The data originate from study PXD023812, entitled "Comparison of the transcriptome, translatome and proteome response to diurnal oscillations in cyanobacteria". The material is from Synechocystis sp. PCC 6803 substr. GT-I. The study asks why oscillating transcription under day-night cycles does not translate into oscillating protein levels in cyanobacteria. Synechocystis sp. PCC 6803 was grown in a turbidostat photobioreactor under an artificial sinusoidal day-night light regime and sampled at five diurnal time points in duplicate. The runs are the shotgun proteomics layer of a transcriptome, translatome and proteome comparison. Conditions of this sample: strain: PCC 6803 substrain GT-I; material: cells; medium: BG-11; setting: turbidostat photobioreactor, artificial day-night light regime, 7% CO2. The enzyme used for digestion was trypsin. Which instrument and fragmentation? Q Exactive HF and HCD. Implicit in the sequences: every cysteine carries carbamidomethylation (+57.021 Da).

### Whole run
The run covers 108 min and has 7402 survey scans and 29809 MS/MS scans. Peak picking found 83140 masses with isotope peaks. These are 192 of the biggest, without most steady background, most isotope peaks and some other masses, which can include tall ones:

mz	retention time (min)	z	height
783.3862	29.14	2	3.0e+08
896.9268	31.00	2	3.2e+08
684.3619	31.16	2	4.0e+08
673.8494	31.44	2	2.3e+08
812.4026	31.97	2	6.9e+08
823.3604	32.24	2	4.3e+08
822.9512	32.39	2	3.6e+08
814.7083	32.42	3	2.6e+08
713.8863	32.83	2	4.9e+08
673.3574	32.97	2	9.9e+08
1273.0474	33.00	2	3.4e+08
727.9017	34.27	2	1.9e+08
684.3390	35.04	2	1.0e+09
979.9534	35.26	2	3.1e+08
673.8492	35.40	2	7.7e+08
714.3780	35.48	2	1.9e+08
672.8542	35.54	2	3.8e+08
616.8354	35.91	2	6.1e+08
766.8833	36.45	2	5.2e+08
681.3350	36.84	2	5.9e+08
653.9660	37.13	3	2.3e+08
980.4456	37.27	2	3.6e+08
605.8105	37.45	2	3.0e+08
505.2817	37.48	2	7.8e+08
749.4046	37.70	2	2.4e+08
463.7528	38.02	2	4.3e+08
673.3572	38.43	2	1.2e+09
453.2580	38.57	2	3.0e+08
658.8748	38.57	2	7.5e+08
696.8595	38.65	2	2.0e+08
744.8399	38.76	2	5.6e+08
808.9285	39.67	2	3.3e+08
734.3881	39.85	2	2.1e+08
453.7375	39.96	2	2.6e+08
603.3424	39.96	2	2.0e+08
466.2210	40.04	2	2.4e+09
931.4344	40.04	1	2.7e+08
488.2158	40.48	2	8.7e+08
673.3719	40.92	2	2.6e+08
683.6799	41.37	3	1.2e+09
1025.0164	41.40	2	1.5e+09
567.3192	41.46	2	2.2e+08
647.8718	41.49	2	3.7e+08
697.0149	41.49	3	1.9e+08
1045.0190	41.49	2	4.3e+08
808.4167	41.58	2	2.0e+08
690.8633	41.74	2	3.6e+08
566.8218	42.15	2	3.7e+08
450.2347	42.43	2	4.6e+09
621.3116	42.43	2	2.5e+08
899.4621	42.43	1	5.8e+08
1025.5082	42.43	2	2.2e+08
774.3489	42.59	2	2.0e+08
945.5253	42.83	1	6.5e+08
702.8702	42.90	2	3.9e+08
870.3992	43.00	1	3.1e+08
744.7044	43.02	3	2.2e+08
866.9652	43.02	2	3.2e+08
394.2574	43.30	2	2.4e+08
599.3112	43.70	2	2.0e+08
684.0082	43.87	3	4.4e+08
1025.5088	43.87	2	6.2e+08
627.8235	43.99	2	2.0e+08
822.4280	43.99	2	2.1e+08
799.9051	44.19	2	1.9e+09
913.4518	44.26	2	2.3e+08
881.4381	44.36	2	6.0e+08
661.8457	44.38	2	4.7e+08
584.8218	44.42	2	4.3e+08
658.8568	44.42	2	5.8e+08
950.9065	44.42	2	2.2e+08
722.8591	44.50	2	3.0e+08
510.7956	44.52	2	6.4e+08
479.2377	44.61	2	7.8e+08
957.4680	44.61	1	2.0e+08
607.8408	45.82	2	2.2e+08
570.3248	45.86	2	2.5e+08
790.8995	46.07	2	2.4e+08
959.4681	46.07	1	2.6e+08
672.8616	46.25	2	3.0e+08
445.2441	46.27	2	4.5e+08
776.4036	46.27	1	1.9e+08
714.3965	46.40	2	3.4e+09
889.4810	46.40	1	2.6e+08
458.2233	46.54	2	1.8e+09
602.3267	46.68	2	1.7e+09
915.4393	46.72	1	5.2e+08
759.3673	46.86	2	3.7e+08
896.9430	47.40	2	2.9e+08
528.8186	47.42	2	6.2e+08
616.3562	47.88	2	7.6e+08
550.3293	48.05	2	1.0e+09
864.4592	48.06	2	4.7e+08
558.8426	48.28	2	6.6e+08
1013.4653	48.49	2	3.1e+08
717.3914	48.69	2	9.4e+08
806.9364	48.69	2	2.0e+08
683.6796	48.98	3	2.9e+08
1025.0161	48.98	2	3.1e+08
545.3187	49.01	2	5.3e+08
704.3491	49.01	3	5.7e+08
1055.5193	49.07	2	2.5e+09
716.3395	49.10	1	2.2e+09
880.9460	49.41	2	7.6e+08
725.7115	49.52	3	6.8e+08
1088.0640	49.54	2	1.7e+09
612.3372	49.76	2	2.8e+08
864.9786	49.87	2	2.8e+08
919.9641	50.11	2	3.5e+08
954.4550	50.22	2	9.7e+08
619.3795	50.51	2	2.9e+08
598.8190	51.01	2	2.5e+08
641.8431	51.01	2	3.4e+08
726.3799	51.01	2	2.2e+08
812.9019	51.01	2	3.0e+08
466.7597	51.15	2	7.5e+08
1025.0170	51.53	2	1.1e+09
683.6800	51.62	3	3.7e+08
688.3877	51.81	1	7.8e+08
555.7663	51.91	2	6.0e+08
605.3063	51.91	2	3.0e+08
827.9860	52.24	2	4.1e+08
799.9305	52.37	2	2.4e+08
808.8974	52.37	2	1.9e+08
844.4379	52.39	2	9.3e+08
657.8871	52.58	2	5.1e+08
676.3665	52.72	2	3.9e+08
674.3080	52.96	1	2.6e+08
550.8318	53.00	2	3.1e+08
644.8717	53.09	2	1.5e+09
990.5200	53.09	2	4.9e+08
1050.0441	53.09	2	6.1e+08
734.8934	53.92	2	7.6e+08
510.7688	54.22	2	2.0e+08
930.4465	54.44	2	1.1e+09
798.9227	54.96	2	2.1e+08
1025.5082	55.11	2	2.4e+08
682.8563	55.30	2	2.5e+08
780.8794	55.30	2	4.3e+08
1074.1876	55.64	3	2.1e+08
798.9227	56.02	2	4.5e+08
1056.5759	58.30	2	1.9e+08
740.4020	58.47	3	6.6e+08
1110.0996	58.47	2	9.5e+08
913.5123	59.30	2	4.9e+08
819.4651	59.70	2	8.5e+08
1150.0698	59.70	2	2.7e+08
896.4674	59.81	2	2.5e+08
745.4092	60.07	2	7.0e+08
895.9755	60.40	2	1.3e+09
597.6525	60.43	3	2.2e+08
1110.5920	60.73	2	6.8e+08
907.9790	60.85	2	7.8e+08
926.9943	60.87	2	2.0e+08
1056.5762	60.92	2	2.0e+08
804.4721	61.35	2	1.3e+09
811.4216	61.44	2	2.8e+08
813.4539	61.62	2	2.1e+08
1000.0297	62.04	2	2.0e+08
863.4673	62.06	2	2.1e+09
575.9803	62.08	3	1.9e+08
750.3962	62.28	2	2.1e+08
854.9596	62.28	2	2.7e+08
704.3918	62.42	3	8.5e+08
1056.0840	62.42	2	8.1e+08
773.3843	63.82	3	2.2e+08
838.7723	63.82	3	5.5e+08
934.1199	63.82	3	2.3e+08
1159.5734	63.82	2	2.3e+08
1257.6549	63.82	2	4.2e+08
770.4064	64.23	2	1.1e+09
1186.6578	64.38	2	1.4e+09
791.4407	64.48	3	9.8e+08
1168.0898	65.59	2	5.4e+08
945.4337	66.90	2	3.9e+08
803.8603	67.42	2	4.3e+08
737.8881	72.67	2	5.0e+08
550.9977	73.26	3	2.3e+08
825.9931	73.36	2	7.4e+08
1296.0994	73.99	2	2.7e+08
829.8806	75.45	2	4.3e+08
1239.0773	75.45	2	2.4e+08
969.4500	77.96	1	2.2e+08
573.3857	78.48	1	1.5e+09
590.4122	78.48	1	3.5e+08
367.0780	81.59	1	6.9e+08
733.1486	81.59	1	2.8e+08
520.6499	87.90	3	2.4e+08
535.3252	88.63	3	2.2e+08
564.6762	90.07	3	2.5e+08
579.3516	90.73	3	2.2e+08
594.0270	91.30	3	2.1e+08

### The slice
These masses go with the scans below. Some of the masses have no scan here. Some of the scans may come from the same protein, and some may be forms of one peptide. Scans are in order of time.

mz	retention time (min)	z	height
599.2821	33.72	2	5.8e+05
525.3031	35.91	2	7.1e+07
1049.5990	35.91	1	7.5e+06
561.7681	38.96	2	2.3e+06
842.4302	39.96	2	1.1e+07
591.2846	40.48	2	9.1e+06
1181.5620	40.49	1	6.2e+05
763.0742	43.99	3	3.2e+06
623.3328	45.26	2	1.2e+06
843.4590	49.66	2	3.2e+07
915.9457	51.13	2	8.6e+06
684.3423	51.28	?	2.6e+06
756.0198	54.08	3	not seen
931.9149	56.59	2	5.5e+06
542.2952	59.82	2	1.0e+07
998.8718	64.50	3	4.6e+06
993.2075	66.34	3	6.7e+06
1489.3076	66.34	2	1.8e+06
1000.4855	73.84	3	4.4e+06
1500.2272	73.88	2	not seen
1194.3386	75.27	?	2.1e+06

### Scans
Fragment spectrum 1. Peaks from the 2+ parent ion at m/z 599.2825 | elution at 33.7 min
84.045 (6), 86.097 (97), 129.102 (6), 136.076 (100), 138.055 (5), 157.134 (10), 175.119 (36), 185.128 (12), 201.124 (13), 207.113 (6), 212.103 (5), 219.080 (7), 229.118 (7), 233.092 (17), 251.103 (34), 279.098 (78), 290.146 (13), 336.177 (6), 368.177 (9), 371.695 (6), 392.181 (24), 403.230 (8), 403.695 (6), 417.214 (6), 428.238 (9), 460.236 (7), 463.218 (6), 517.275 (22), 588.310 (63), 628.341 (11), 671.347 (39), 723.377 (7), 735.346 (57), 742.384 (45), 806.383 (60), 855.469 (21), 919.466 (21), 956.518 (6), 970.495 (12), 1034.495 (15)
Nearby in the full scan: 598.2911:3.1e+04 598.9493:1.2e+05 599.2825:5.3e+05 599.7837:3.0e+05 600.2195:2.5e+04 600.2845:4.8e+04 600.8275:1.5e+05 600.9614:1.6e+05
Leading candidate: YDLAM[Oxidation]ANIDR
Est. probability: 0.99
Not ruled out: none
From: Sll0314 protein (sll0314, Q55648)
Ion assignments:
84.045 6 unassigned
86.097 97 Imm-L/I
129.102 6 unassigned
136.076 100 Imm-Y
138.055 5 unassigned
157.134 10 internal LA-CO
175.119 36 y1
185.128 12 internal LA
201.124 13 internal DL-CO
207.113 6 unassigned
212.103 5 unassigned
219.080 7 internal AM[Oxidation]
229.118 7 internal DL
233.092 17 unassigned
251.103 34 a2
279.098 78 b2
290.146 13 y2
336.177 6 y6-CH4SO^2
368.177 9 y6^2
371.695 6 y7-CH4SO^2
392.181 24 b3
403.230 8 y3
403.695 6 y7^2
417.214 6 unassigned
428.238 9 y8-CH4SO^2
460.236 7 y8^2
463.218 6 b4
517.275 22 y4
588.310 63 y5
628.341 11 unassigned
671.347 39 y6-CH4SO
723.377 7 unassigned
735.346 57 y6
742.384 45 y7-CH4SO
806.383 60 y7
855.469 21 y8-CH4SO
919.466 21 y8
956.518 6 unassigned
970.495 12 y9-CH4SO
1034.495 15 y9

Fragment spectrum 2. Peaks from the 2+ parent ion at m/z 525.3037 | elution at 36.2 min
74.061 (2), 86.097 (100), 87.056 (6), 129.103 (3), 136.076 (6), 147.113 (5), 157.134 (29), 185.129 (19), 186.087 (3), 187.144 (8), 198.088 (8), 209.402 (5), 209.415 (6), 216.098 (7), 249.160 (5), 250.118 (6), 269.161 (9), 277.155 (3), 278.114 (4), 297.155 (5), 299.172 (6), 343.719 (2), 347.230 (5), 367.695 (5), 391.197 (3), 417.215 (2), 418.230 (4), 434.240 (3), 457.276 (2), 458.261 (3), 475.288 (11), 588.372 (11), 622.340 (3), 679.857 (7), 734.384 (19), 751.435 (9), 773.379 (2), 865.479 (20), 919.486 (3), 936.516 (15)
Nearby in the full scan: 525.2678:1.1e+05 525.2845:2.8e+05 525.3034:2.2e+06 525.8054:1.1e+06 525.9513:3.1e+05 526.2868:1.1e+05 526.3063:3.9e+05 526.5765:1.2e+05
Leading candidate: IANYIQSLK
Est. probability: 0.99
Not ruled out: none
From: Small ribosomal subunit protein uS9 (rpsI, P73293)
Ion assignments:
74.061 2 unassigned
86.097 100 Imm-L/I
87.056 6 Imm-N
129.103 3 y1-H2O
136.076 6 Imm-Y
147.113 5 y1
157.134 29 a2
185.129 19 b2
186.087 3 internal AN
187.144 8 unassigned
198.088 8 internal QS-H2O
209.402 5 unassigned
209.415 6 unassigned
216.098 7 internal QS
249.160 5 internal YI-CO
250.118 6 internal NY-CO
269.161 9 unassigned
277.155 3 internal YI
278.114 4 internal NY
297.155 5 unassigned
299.172 6 b3
343.719 2 unassigned
347.230 5 y3
367.695 5 unassigned
391.197 3 internal NYI
417.215 2 unassigned
418.230 4 unassigned
434.240 3 unassigned
457.276 2 y4-H2O
458.261 3 y4-NH3
475.288 11 y4
588.372 11 y5
622.340 3 unassigned
679.857 7 unassigned
734.384 19 unassigned
751.435 9 y6
773.379 2 b7-NH3
865.479 20 y7
919.486 3 y8-NH3
936.516 15 y8

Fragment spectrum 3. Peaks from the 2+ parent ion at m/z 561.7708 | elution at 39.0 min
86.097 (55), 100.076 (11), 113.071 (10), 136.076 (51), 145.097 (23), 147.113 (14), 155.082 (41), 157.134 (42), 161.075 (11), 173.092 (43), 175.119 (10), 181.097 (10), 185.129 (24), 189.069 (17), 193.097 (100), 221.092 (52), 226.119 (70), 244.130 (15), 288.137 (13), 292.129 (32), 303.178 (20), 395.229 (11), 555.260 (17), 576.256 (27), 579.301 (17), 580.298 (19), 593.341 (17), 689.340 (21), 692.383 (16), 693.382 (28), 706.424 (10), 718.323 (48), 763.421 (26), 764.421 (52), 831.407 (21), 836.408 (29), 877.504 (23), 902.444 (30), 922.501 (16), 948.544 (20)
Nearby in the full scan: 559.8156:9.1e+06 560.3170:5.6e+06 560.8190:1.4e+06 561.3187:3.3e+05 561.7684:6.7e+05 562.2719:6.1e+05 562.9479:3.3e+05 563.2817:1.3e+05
Leading candidate: GYAIYCTFK
Est. probability: 0.99
Not ruled out: none
From: Slr0699 protein (slr0699, Q55961)
Ion assignments:
86.097 55 Imm-L/I
100.076 11 unassigned
113.071 10 unassigned
136.076 51 Imm-Y
145.097 23 unassigned
147.113 14 y1
155.082 41 unassigned
157.134 42 unassigned
161.075 11 unassigned
173.092 43 unassigned
175.119 10 unassigned
181.097 10 unassigned
185.129 24 unassigned
189.069 17 unassigned
193.097 100 a2
221.092 52 b2
226.119 70 unassigned
244.130 15 unassigned
288.137 13 unassigned
292.129 32 b3
303.178 20 unassigned
395.229 11 y3
555.260 17 y4
576.256 27 unassigned
579.301 17 unassigned
580.298 19 unassigned
593.341 17 unassigned
689.340 21 unassigned
692.383 16 unassigned
693.382 28 unassigned
706.424 10 unassigned
718.323 48 y5
763.421 26 unassigned
764.421 52 unassigned
831.407 21 y6
836.408 29 unassigned
877.504 23 unassigned
902.444 30 y7
922.501 16 unassigned
948.544 20 unassigned

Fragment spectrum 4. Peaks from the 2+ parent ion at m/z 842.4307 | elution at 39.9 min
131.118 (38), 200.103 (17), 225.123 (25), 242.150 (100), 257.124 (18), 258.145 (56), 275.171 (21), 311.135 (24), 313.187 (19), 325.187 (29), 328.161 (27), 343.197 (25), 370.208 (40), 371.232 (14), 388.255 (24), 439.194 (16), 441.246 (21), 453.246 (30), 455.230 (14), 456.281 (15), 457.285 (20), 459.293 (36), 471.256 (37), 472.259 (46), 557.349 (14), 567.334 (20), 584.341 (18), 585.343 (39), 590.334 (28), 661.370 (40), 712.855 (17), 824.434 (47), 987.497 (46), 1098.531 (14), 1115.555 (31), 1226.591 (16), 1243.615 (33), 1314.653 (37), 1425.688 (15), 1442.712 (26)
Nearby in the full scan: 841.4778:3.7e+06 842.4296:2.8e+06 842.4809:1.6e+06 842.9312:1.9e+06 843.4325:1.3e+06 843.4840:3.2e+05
Leading candidate: LQQAQQYYAMALQK
Est. probability: 0.99
Not ruled out: none
From: Sll0314 protein (sll0314, Q55648)
Ion assignments:
131.118 38 unassigned
200.103 17 internal QA
225.123 25 b2-NH3
242.150 100 b2
257.124 18 internal QQ
258.145 56 y2-NH3
275.171 21 y2
311.135 24 unassigned
313.187 19 internal ALQ
325.187 29 unassigned
328.161 27 internal QQA
343.197 25 unassigned
370.208 40 b3
371.232 14 y3-NH3
388.255 24 y3
439.194 16 unassigned
441.246 21 b4
453.246 30 unassigned
455.230 14 unassigned
456.281 15 unassigned
457.285 20 unassigned
459.293 36 y4
471.256 37 unassigned
472.259 46 unassigned
557.349 14 unassigned
567.334 20 unassigned
584.341 18 unassigned
585.343 39 unassigned
590.334 28 y5
661.370 40 y6
712.855 17 unassigned
824.434 47 y7
987.497 46 y8
1098.531 14 y9-NH3
1115.555 31 y9
1226.591 16 y10-NH3
1243.615 33 y10
1314.653 37 y11
1425.688 15 y12-NH3
1442.712 26 y12

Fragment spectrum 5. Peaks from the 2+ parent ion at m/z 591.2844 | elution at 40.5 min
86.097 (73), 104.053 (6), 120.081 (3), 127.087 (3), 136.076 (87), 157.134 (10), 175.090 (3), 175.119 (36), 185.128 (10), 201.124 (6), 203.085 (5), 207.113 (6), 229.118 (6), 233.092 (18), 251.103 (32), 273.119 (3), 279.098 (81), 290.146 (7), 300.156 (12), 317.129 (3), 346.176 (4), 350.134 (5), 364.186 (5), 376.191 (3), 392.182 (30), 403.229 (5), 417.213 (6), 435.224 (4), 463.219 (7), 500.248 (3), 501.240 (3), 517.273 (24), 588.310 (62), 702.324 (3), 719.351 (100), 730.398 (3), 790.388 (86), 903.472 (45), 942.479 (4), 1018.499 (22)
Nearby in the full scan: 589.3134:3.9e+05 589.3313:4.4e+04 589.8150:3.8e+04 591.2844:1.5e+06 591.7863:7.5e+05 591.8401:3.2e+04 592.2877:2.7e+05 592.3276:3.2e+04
Against scan 1, the neutral mass is about 16.00 Da lighter. Recurring here: scan 1's b2, b3, b4, y1, y2, y3, y4 and y5. Shifted by that mass: that scan's y6 to 719.351, y7 to 790.388, y8 to 903.472, y9 to 1018.499.
Leading candidate: YDLAMANIDR
Est. probability: 0.99
Not ruled out: none
From: Sll0314 protein (sll0314, Q55648)
Ion assignments:
86.097 73 Imm-L/I
104.053 6 Imm-M
120.081 3 unassigned
127.087 3 unassigned
136.076 87 Imm-Y
157.134 10 internal LA-CO
175.090 3 internal AM-CO
175.119 36 y1
185.128 10 internal LA
201.124 6 internal DL-CO
203.085 5 internal AM
207.113 6 unassigned
229.118 6 internal DL
233.092 18 unassigned
251.103 32 a2
273.119 3 y2-NH3
279.098 81 b2
290.146 7 y2
300.156 12 internal DLA
317.129 3 internal MAN
346.176 4 unassigned
350.134 5 unassigned
364.186 5 a3
376.191 3 unassigned
392.182 30 b3
403.229 5 y3
417.213 6 unassigned
435.224 4 a4
463.219 7 b4
500.248 3 y4-NH3
501.240 3 y9-NH3^2
517.273 24 y4
588.310 62 y5
702.324 3 y6-NH3
719.351 100 y6
730.398 3 unassigned
790.388 86 y7
903.472 45 y8
942.479 4 unassigned
1018.499 22 y9

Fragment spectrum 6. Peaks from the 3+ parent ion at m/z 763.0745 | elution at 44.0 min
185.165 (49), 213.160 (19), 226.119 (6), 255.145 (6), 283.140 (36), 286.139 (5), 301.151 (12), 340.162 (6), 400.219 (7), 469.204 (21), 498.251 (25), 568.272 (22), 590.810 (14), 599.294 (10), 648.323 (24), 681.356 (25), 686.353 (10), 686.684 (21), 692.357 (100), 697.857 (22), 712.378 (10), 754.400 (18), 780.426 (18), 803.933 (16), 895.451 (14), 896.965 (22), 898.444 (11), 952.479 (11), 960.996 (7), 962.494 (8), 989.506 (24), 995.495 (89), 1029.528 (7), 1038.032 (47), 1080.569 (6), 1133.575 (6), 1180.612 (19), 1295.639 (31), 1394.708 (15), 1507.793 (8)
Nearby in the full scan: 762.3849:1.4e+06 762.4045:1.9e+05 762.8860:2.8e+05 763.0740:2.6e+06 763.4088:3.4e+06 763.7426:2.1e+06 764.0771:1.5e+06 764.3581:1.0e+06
Leading candidate: LVPGQGEVIVN[Deamidated]GKPGEIYFNR
Est. probability: 0.99
Not ruled out: none
From: Small ribosomal subunit protein uS9 (rpsI, P73293)
Ion assignments:
185.165 49 a2
213.160 19 b2
226.119 6 unassigned
255.145 6 unassigned
283.140 36 internal PGQ
286.139 5 internal GEV
301.151 12 internal N[Deamidated]GK
340.162 6 internal PGQG
400.219 7 internal VN[Deamidated]GK
469.204 21 internal PGQGE
498.251 25 y8^2
568.272 22 internal PGQGEV
590.810 14 y10^2
599.294 10 y4
648.323 24 y11^2
681.356 25 b7
686.353 10 unassigned
686.684 21 unassigned
692.357 100 y19^3
697.857 22 y12^2
712.378 10 y5
754.400 18 y13^2
780.426 18 b8
803.933 16 y14^2
895.451 14 unassigned
896.965 22 y16^2
898.444 11 y7
952.479 11 y17-NH3^2
960.996 7 y17^2
962.494 8 unassigned
989.506 24 y18^2
995.495 89 y8
1029.528 7 y19-NH3^2
1038.032 47 y19^2
1080.569 6 unassigned
1133.575 6 unassigned
1180.612 19 y10
1295.639 31 y11
1394.708 15 y12
1507.793 8 y13

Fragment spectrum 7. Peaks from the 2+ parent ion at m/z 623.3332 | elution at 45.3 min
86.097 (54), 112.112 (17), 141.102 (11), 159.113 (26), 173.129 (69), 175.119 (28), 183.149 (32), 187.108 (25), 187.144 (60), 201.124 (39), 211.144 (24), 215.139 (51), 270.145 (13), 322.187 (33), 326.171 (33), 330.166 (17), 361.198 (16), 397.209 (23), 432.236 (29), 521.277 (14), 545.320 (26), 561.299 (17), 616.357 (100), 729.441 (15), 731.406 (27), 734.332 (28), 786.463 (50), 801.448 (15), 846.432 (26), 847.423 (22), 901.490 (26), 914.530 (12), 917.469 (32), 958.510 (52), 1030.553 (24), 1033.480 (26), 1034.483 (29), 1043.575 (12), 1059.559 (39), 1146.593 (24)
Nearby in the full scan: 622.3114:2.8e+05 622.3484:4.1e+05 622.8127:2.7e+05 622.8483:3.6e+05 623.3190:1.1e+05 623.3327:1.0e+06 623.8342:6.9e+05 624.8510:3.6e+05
Leading candidate: VSTGDGIALAWR
Est. probability: 0.99
Not ruled out: none
From: L-aspartate oxidase (nadB, P74562)
Ion assignments:
86.097 54 Imm-L/I
112.112 17 unassigned
141.102 11 unassigned
159.113 26 a2
173.129 69 unassigned
175.119 28 y1
183.149 32 unassigned
187.108 25 b2
187.144 60 unassigned
201.124 39 unassigned
211.144 24 unassigned
215.139 51 unassigned
270.145 13 b3-H2O
322.187 33 unassigned
326.171 33 unassigned
330.166 17 unassigned
361.198 16 y2
397.209 23 unassigned
432.236 29 y3
521.277 14 y10-H2O^2
545.320 26 y4
561.299 17 unassigned
616.357 100 y5
729.441 15 y6
731.406 27 unassigned
734.332 28 unassigned
786.463 50 y7
801.448 15 unassigned
846.432 26 unassigned
847.423 22 unassigned
901.490 26 y8
914.530 12 unassigned
917.469 32 unassigned
958.510 52 y9
1030.553 24 unassigned
1033.480 26 unassigned
1034.483 29 unassigned
1043.575 12 unassigned
1059.559 39 y10
1146.593 24 y11

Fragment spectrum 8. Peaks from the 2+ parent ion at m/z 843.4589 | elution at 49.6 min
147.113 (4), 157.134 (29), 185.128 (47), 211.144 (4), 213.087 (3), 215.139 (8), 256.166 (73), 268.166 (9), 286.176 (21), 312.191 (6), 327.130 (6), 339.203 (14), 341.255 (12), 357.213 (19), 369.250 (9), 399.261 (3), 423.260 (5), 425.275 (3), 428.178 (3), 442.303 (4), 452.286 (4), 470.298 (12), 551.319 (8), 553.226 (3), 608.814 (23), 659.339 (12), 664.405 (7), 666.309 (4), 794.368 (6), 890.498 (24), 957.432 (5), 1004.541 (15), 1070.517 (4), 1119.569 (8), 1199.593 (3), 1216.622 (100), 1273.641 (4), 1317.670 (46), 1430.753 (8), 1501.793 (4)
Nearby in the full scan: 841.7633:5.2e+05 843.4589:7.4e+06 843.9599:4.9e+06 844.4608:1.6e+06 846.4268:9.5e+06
Leading candidate: ALAITPDNPELQYLK
Est. probability: 0.99
Not ruled out: none
From: Sll0314 protein (sll0314, Q55648)
Ion assignments:
147.113 4 y1
157.134 29 a2
185.128 47 b2
211.144 4 unassigned
213.087 3 internal PD
215.139 8 internal IT
256.166 73 b3
268.166 9 internal AIT-H2O
286.176 21 internal AIT
312.191 6 internal ITP
327.130 6 internal PDN
339.203 14 unassigned
341.255 12 a4
357.213 19 unassigned
369.250 9 b4
399.261 3 internal LAIT
423.260 5 y3
425.275 3 unassigned
428.178 3 internal TPDN
442.303 4 a5
452.286 4 b5-H2O
470.298 12 b5
551.319 8 y4
553.226 3 internal PDNPE
608.814 23 y10^2
659.339 12 y11^2
664.405 7 y5
666.309 4 internal PDNPEL
794.368 6 unassigned
890.498 24 y7
957.432 5 unassigned
1004.541 15 y8
1070.517 4 unassigned
1119.569 8 y9
1199.593 3 y10-NH3
1216.622 100 y10
1273.641 4 unassigned
1317.670 46 y11
1430.753 8 y12
1501.793 4 y13

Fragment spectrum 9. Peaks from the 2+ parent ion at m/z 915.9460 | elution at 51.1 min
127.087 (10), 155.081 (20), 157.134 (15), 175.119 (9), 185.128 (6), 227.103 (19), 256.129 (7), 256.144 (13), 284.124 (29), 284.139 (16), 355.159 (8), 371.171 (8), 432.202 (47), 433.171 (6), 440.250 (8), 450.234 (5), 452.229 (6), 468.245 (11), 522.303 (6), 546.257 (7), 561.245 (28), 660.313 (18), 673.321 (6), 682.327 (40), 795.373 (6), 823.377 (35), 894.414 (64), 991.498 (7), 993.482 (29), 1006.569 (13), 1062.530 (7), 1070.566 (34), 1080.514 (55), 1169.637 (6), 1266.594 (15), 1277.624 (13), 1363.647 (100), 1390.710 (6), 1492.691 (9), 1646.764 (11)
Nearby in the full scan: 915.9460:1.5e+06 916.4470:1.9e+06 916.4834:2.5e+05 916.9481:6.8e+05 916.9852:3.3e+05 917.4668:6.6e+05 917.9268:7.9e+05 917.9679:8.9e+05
Leading candidate: AIGPEPWSVAYVEPCR
Est. probability: 0.99
Not ruled out: none
From: Glycine--tRNA ligase alpha subunit (glyQ, Q55716)
Ion assignments:
127.087 10 internal GP-CO
155.081 20 internal GP
157.134 15 a2
175.119 9 y1
185.128 6 b2
227.103 19 internal PE
256.129 7 unassigned
256.144 13 internal PW-CO
284.124 29 internal GPE
284.139 16 internal PW
355.159 8 unassigned
371.171 8 internal PWS
432.202 47 y3
433.171 6 unassigned
440.250 8 a5
450.234 5 b5-H2O
452.229 6 unassigned
468.245 11 b5
522.303 6 unassigned
546.257 7 unassigned
561.245 28 y4
660.313 18 y5
673.321 6 y11-H2O^2
682.327 40 y11^2
795.373 6 y13^2
823.377 35 y6
894.414 64 y7
991.498 7 unassigned
993.482 29 y8
1006.569 13 unassigned
1062.530 7 unassigned
1070.566 34 unassigned
1080.514 55 y9
1169.637 6 unassigned
1266.594 15 y10
1277.624 13 unassigned
1363.647 100 y11
1390.710 6 unassigned
1492.691 9 y12
1646.764 11 y14

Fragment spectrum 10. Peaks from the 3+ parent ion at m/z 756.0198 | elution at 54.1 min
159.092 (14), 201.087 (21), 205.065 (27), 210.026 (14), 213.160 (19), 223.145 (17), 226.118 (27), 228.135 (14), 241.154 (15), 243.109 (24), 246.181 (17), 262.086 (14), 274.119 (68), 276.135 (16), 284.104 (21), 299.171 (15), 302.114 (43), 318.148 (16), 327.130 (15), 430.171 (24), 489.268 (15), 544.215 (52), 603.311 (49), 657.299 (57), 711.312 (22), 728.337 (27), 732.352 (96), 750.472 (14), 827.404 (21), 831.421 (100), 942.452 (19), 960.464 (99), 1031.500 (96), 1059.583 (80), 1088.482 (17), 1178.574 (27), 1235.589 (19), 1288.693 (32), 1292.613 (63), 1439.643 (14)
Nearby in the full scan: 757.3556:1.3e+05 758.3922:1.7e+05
Leading candidate: DWQNIAVM[Oxidation]GGFAEVENNEVK
Est. probability: 0.99
Not ruled out: none
From: ATP synthase epsilon chain (atpC, P26533)
Ion assignments:
159.092 14 Imm-W
201.087 21 internal AE
205.065 27 internal M[Oxidation]G
210.026 14 unassigned
213.160 19 unassigned
223.145 17 unassigned
226.118 27 unassigned
228.135 14 internal NI
241.154 15 unassigned
243.109 24 internal QN
246.181 17 y2
262.086 14 internal M[Oxidation]GG
274.119 68 a2
276.135 16 internal GFA
284.104 21 b2-H2O
299.171 15 internal NIA
302.114 43 b2
318.148 16 internal AVM[Oxidation]
327.130 15 unassigned
430.171 24 b3
489.268 15 y4
544.215 52 b4
603.311 49 y5
657.299 57 b5
711.312 22 b6-NH3
728.337 27 b6
732.352 96 y6
750.472 14 unassigned
827.404 21 b7
831.421 100 y7
942.452 19 y8-H2O
960.464 99 y8
1031.500 96 y9
1059.583 80 unassigned
1088.482 17 b10
1178.574 27 y10
1235.589 19 y11
1288.693 32 unassigned
1292.613 63 y12
1439.643 14 y13

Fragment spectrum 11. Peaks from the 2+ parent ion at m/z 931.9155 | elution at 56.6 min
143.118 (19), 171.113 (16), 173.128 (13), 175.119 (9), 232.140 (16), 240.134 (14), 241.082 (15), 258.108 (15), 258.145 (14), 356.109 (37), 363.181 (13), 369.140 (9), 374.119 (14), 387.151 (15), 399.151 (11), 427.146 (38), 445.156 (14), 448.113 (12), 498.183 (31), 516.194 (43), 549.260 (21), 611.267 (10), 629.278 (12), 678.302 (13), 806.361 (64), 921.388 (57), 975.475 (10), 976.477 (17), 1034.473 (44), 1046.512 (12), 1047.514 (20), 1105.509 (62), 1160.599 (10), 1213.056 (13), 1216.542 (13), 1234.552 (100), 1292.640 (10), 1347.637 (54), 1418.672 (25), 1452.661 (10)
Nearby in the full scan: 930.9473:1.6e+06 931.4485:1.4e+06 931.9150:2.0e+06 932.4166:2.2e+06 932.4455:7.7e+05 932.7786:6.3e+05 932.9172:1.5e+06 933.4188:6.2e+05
Leading candidate: EEDAAIEALDGAEWMGR
Est. probability: 0.99
Not ruled out: none
From: RNA-binding protein (ssr1480, P73557)
Ion assignments:
143.118 19 unassigned
171.113 16 unassigned
173.128 13 unassigned
175.119 9 y1
232.140 16 y2
240.134 14 unassigned
241.082 15 b2-H2O
258.108 15 internal DAA
258.145 14 unassigned
356.109 37 b3-H2O
363.181 13 y3
369.140 9 unassigned
374.119 14 b3
387.151 15 internal EDAA
399.151 11 unassigned
427.146 38 b4-H2O
445.156 14 b4
448.113 12 unassigned
498.183 31 b5-H2O
516.194 43 b5
549.260 21 y4
611.267 10 b6-H2O
629.278 12 b6
678.302 13 y5
806.361 64 y7
921.388 57 y8
975.475 10 unassigned
976.477 17 unassigned
1034.473 44 y9
1046.512 12 unassigned
1047.514 20 unassigned
1105.509 62 y10
1160.599 10 unassigned
1213.056 13 unassigned
1216.542 13 y11-H2O
1234.552 100 y11
1292.640 10 unassigned
1347.637 54 y12
1418.672 25 y13
1452.661 10 unassigned

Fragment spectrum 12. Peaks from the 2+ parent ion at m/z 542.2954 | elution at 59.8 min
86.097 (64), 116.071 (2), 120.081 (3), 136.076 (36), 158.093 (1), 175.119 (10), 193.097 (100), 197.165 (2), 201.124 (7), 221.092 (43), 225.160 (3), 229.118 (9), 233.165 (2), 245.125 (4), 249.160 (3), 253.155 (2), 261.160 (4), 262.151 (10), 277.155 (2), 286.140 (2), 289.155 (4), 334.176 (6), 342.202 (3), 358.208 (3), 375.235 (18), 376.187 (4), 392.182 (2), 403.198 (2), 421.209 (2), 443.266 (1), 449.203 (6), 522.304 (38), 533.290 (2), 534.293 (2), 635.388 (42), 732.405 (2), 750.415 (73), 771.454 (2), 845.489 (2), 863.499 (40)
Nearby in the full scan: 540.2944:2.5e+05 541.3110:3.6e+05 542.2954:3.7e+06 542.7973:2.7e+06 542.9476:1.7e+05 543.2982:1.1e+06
Leading candidate: GYLDLFLSR
Est. probability: 0.99
Not ruled out: none
From: Sll0314 protein (sll0314, Q55648)
Ion assignments:
86.097 64 Imm-L/I
116.071 2 unassigned
120.081 3 Imm-F
136.076 36 Imm-Y
158.093 1 y1-NH3
175.119 10 y1
193.097 100 a2
197.165 2 unassigned
201.124 7 internal LS
221.092 43 b2
225.160 3 unassigned
229.118 9 internal LD
233.165 2 internal LF-CO
245.125 4 y2-NH3
249.160 3 internal YL-CO
253.155 2 unassigned
261.160 4 internal LF
262.151 10 y2
277.155 2 internal YL
286.140 2 unassigned
289.155 4 unassigned
334.176 6 b3
342.202 3 internal LDL
358.208 3 y3-NH3
375.235 18 y3
376.187 4 internal DLF
392.182 2 internal YLD
403.198 2 unassigned
421.209 2 a4
443.266 1 unassigned
449.203 6 b4
522.304 38 y4
533.290 2 precursor-H2O^2
534.293 2 unassigned
635.388 42 y5
732.405 2 y6-H2O
750.415 73 y6
771.454 2 unassigned
845.489 2 y7-H2O
863.499 40 y7

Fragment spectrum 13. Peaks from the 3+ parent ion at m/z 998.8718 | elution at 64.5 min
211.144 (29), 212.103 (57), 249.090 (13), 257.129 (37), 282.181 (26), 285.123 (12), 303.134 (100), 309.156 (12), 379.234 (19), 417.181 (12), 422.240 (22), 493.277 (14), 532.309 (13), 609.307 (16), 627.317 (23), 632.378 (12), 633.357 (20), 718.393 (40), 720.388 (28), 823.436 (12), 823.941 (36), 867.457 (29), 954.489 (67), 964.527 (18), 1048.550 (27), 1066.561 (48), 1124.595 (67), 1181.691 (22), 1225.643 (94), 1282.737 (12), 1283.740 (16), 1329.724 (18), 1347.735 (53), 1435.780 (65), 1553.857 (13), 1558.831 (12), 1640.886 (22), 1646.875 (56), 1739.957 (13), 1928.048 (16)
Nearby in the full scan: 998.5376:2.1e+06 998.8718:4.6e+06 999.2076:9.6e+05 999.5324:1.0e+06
Leading candidate: M[Oxidation]TPAPLPVGSVPLAPNPITGLSFSTGGSAIK via the M+1 peak
Est. probability: 0.90
Not ruled out: none
From: Slr1406 protein (slr1406, P73592)
Ion assignments:
211.144 29 internal PL
212.103 57 internal PN
249.090 13 b2
257.129 37 unassigned
282.181 26 internal APL
285.123 12 unassigned
303.134 100 unassigned
309.156 12 internal PNP
379.234 19 internal PAPL
417.181 12 b4
422.240 22 internal PNPI
493.277 14 internal PLAPN
532.309 13 y6
609.307 16 b6-H2O
627.317 23 b6
632.378 12 unassigned
633.357 20 y7
718.393 40 y15^2
720.388 28 y8
823.436 12 b8
823.941 36 y17^2
867.457 29 y9
954.489 67 y10
964.527 18 y20^2
1048.550 27 b11-H2O
1066.561 48 b11
1124.595 67 y12
1181.691 22 unassigned
1225.643 94 y13
1282.737 12 unassigned
1283.740 16 b14-CH4SO
1329.724 18 b14-H2O
1347.735 53 b14
1435.780 65 y15
1553.857 13 unassigned
1558.831 12 b16
1640.886 22 unassigned
1646.875 56 y17
1739.957 13 unassigned
1928.048 16 y20

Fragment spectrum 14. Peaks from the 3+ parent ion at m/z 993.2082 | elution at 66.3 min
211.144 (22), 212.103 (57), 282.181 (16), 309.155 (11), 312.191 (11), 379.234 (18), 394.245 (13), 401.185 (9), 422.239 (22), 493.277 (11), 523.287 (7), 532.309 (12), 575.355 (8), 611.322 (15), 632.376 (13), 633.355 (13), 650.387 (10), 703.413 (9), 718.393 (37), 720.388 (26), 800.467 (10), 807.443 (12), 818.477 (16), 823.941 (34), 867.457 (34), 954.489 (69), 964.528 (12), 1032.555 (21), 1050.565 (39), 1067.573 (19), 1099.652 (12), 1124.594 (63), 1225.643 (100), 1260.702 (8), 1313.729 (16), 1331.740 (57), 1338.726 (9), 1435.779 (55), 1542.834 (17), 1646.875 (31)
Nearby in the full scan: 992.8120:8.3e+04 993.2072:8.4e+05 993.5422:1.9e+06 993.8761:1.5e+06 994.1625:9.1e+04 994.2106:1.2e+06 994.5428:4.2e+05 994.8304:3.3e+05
Leading candidate: MTPAPLPVGSVPLAPNPITGLSFSTGGSAIK
Est. probability: 0.99
Not ruled out: none
From: Slr1406 protein (slr1406, P73592)
Ion assignments:
211.144 22 internal PL
212.103 57 internal PN
282.181 16 internal APL
309.155 11 internal PNP
312.191 11 internal PIT
379.234 18 internal PAPL
394.245 13 unassigned
401.185 9 b4
422.239 22 internal PNPI
493.277 11 internal PLAPN
523.287 7 internal PNPIT
532.309 12 y6
575.355 8 internal PAPLPV
611.322 15 b6
632.376 13 unassigned
633.355 13 y7
650.387 10 unassigned
703.413 9 unassigned
718.393 37 y15^2
720.388 26 y8
800.467 10 unassigned
807.443 12 b8
818.477 16 unassigned
823.941 34 y17^2
867.457 34 y9
954.489 69 y10
964.528 12 y20^2
1032.555 21 b11-H2O
1050.565 39 b11
1067.573 19 y11
1099.652 12 unassigned
1124.594 63 y12
1225.643 100 y13
1260.702 8 b13
1313.729 16 b14-H2O
1331.740 57 b14
1338.726 9 y14
1435.779 55 y15
1542.834 17 b16
1646.875 31 y17

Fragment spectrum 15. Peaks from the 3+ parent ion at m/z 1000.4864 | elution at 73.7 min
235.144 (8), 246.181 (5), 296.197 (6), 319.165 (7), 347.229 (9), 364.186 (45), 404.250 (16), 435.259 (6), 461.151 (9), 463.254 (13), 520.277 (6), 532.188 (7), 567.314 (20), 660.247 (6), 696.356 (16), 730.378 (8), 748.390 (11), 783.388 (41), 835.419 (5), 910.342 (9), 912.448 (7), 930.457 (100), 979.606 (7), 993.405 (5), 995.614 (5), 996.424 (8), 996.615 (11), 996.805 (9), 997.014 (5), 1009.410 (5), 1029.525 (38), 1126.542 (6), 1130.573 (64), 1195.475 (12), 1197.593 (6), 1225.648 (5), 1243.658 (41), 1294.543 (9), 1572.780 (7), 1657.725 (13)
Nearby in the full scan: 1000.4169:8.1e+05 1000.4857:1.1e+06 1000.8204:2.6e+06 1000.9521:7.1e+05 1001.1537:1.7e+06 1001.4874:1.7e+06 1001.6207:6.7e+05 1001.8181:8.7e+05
Leading candidate: SIYVGN[Deamidated]LSYQATEDDVLTVFSEYGTVK
Est. probability: 0.95
Not ruled out: none
From: RNA-binding protein (ssr1480, P73557)
Ion assignments:
235.144 8 unassigned
246.181 5 y2
296.197 6 unassigned
319.165 7 unassigned
347.229 9 y3
364.186 45 b3
404.250 16 y4
435.259 6 a4
461.151 9 internal TEDD
463.254 13 b4
520.277 6 b5
532.188 7 unassigned
567.314 20 y5
660.247 6 unassigned
696.356 16 y6
730.378 8 b7-H2O
748.390 11 b7
783.388 41 y7
835.419 5 b8
910.342 9 unassigned
912.448 7 y8-H2O
930.457 100 y8
979.606 7 unassigned
993.405 5 unassigned
995.614 5 unassigned
996.424 8 unassigned
996.615 11 unassigned
996.805 9 unassigned
997.014 5 unassigned
1009.410 5 unassigned
1029.525 38 y9
1126.542 6 b10
1130.573 64 y10
1195.475 12 unassigned
1197.593 6 unassigned
1225.648 5 y11-H2O
1243.658 41 y11
1294.543 9 unassigned
1572.780 7 y14
1657.725 13 b15

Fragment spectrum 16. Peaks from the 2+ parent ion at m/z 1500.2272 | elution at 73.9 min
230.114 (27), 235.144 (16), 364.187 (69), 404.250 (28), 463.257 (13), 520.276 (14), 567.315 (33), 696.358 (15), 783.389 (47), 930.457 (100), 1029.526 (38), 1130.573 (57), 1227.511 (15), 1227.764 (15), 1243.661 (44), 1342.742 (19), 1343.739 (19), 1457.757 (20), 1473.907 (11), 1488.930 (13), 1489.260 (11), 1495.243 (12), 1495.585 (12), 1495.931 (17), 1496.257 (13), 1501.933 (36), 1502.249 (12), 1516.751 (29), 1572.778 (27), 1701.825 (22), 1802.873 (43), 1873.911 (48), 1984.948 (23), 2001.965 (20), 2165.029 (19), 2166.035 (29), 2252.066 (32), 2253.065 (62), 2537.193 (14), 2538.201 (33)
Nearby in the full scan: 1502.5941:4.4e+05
The same neutral mass as scan 15, at another charge and at about the same time. Recurring here: scan 15's y5, y6, y7, y8, y9, y10, y11 and y14.
Leading candidate: SIYVGN[Deamidated]LSYQATEDDVLTVFSEYGTVK
Est. probability: 0.90
Not ruled out: none
From: RNA-binding protein (ssr1480, P73557)
Ion assignments:
230.114 27 unassigned
235.144 16 unassigned
364.187 69 b3
404.250 28 y4
463.257 13 b4
520.276 14 b5
567.315 33 y5
696.358 15 y6
783.389 47 y7
930.457 100 y8
1029.526 38 y9
1130.573 57 y10
1227.511 15 unassigned
1227.764 15 unassigned
1243.661 44 y11
1342.742 19 unassigned
1343.739 19 unassigned
1457.757 20 y13
1473.907 11 unassigned
1488.930 13 unassigned
1489.260 11 unassigned
1495.243 12 unassigned
1495.585 12 unassigned
1495.931 17 unassigned
1496.257 13 unassigned
1501.933 36 unassigned
1502.249 12 unassigned
1516.751 29 unassigned
1572.778 27 y14
1701.825 22 y15
1802.873 43 y16
1873.911 48 y17
1984.948 23 y18-NH3
2001.965 20 y18
2165.029 19 y19
2166.035 29 y19 iso1
2252.066 32 y20
2253.065 62 y20 iso1
2537.193 14 y23
2538.201 33 y23 iso1

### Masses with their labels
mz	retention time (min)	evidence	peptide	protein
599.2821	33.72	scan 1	YDLAM[Oxidation]ANIDR	Sll0314 protein (Q55648)
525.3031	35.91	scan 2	IANYIQSLK	rpsI
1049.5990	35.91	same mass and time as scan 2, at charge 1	IANYIQSLK	rpsI
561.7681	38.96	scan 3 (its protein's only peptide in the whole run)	GYAIYCTFK	Slr0699 protein (Q55961) (rests on one peptide)
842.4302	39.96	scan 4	LQQAQQYYAMALQK	Sll0314 protein (Q55648)
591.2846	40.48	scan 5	YDLAMANIDR	Sll0314 protein (Q55648)
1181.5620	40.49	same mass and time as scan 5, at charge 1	YDLAMANIDR	Sll0314 protein (Q55648)
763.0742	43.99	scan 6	LVPGQGEVIVN[Deamidated]GKPGEIYFNR	rpsI
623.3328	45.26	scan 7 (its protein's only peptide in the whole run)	VSTGDGIALAWR	nadB (rests on one peptide)
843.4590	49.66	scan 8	ALAITPDNPELQYLK	Sll0314 protein (Q55648)
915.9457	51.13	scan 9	AIGPEPWSVAYVEPCR	glyQ
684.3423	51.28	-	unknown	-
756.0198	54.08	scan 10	DWQNIAVM[Oxidation]GGFAEVENNEVK	atpC
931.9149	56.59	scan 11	EEDAAIEALDGAEWMGR	RNA-binding protein (P73557)
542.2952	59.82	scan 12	GYLDLFLSR	Sll0314 protein (Q55648)
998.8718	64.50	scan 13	M[Oxidation]TPAPLPVGSVPLAPNPITGLSFSTGGSAIK via the M+1 peak	Slr1406 protein (P73592)
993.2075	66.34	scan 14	MTPAPLPVGSVPLAPNPITGLSFSTGGSAIK	Slr1406 protein (P73592)
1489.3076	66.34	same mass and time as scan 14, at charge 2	MTPAPLPVGSVPLAPNPITGLSFSTGGSAIK	Slr1406 protein (P73592)
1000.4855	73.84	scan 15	SIYVGN[Deamidated]LSYQATEDDVLTVFSEYGTVK	RNA-binding protein (P73557)
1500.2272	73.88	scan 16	SIYVGN[Deamidated]LSYQATEDDVLTVFSEYGTVK	RNA-binding protein (P73557)
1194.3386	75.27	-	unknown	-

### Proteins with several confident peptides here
- Scans 1, 4, 5, 8 and 12: 4 peptides of Sll0314 protein (sll0314, Q55648). These scans cover residues 179-187, 225-249 and 266-279 of its 314 residues.
- Scans 2 and 6: 2 peptides of Small ribosomal subunit protein uS9 (rpsI, P73293). These scans cover residues 27-56 of its 137 residues.
- Scans 11, 15 and 16: 2 peptides of RNA-binding protein (ssr1480, P73557). These scans cover residues 2-28 and 54-70 of its 83 residues.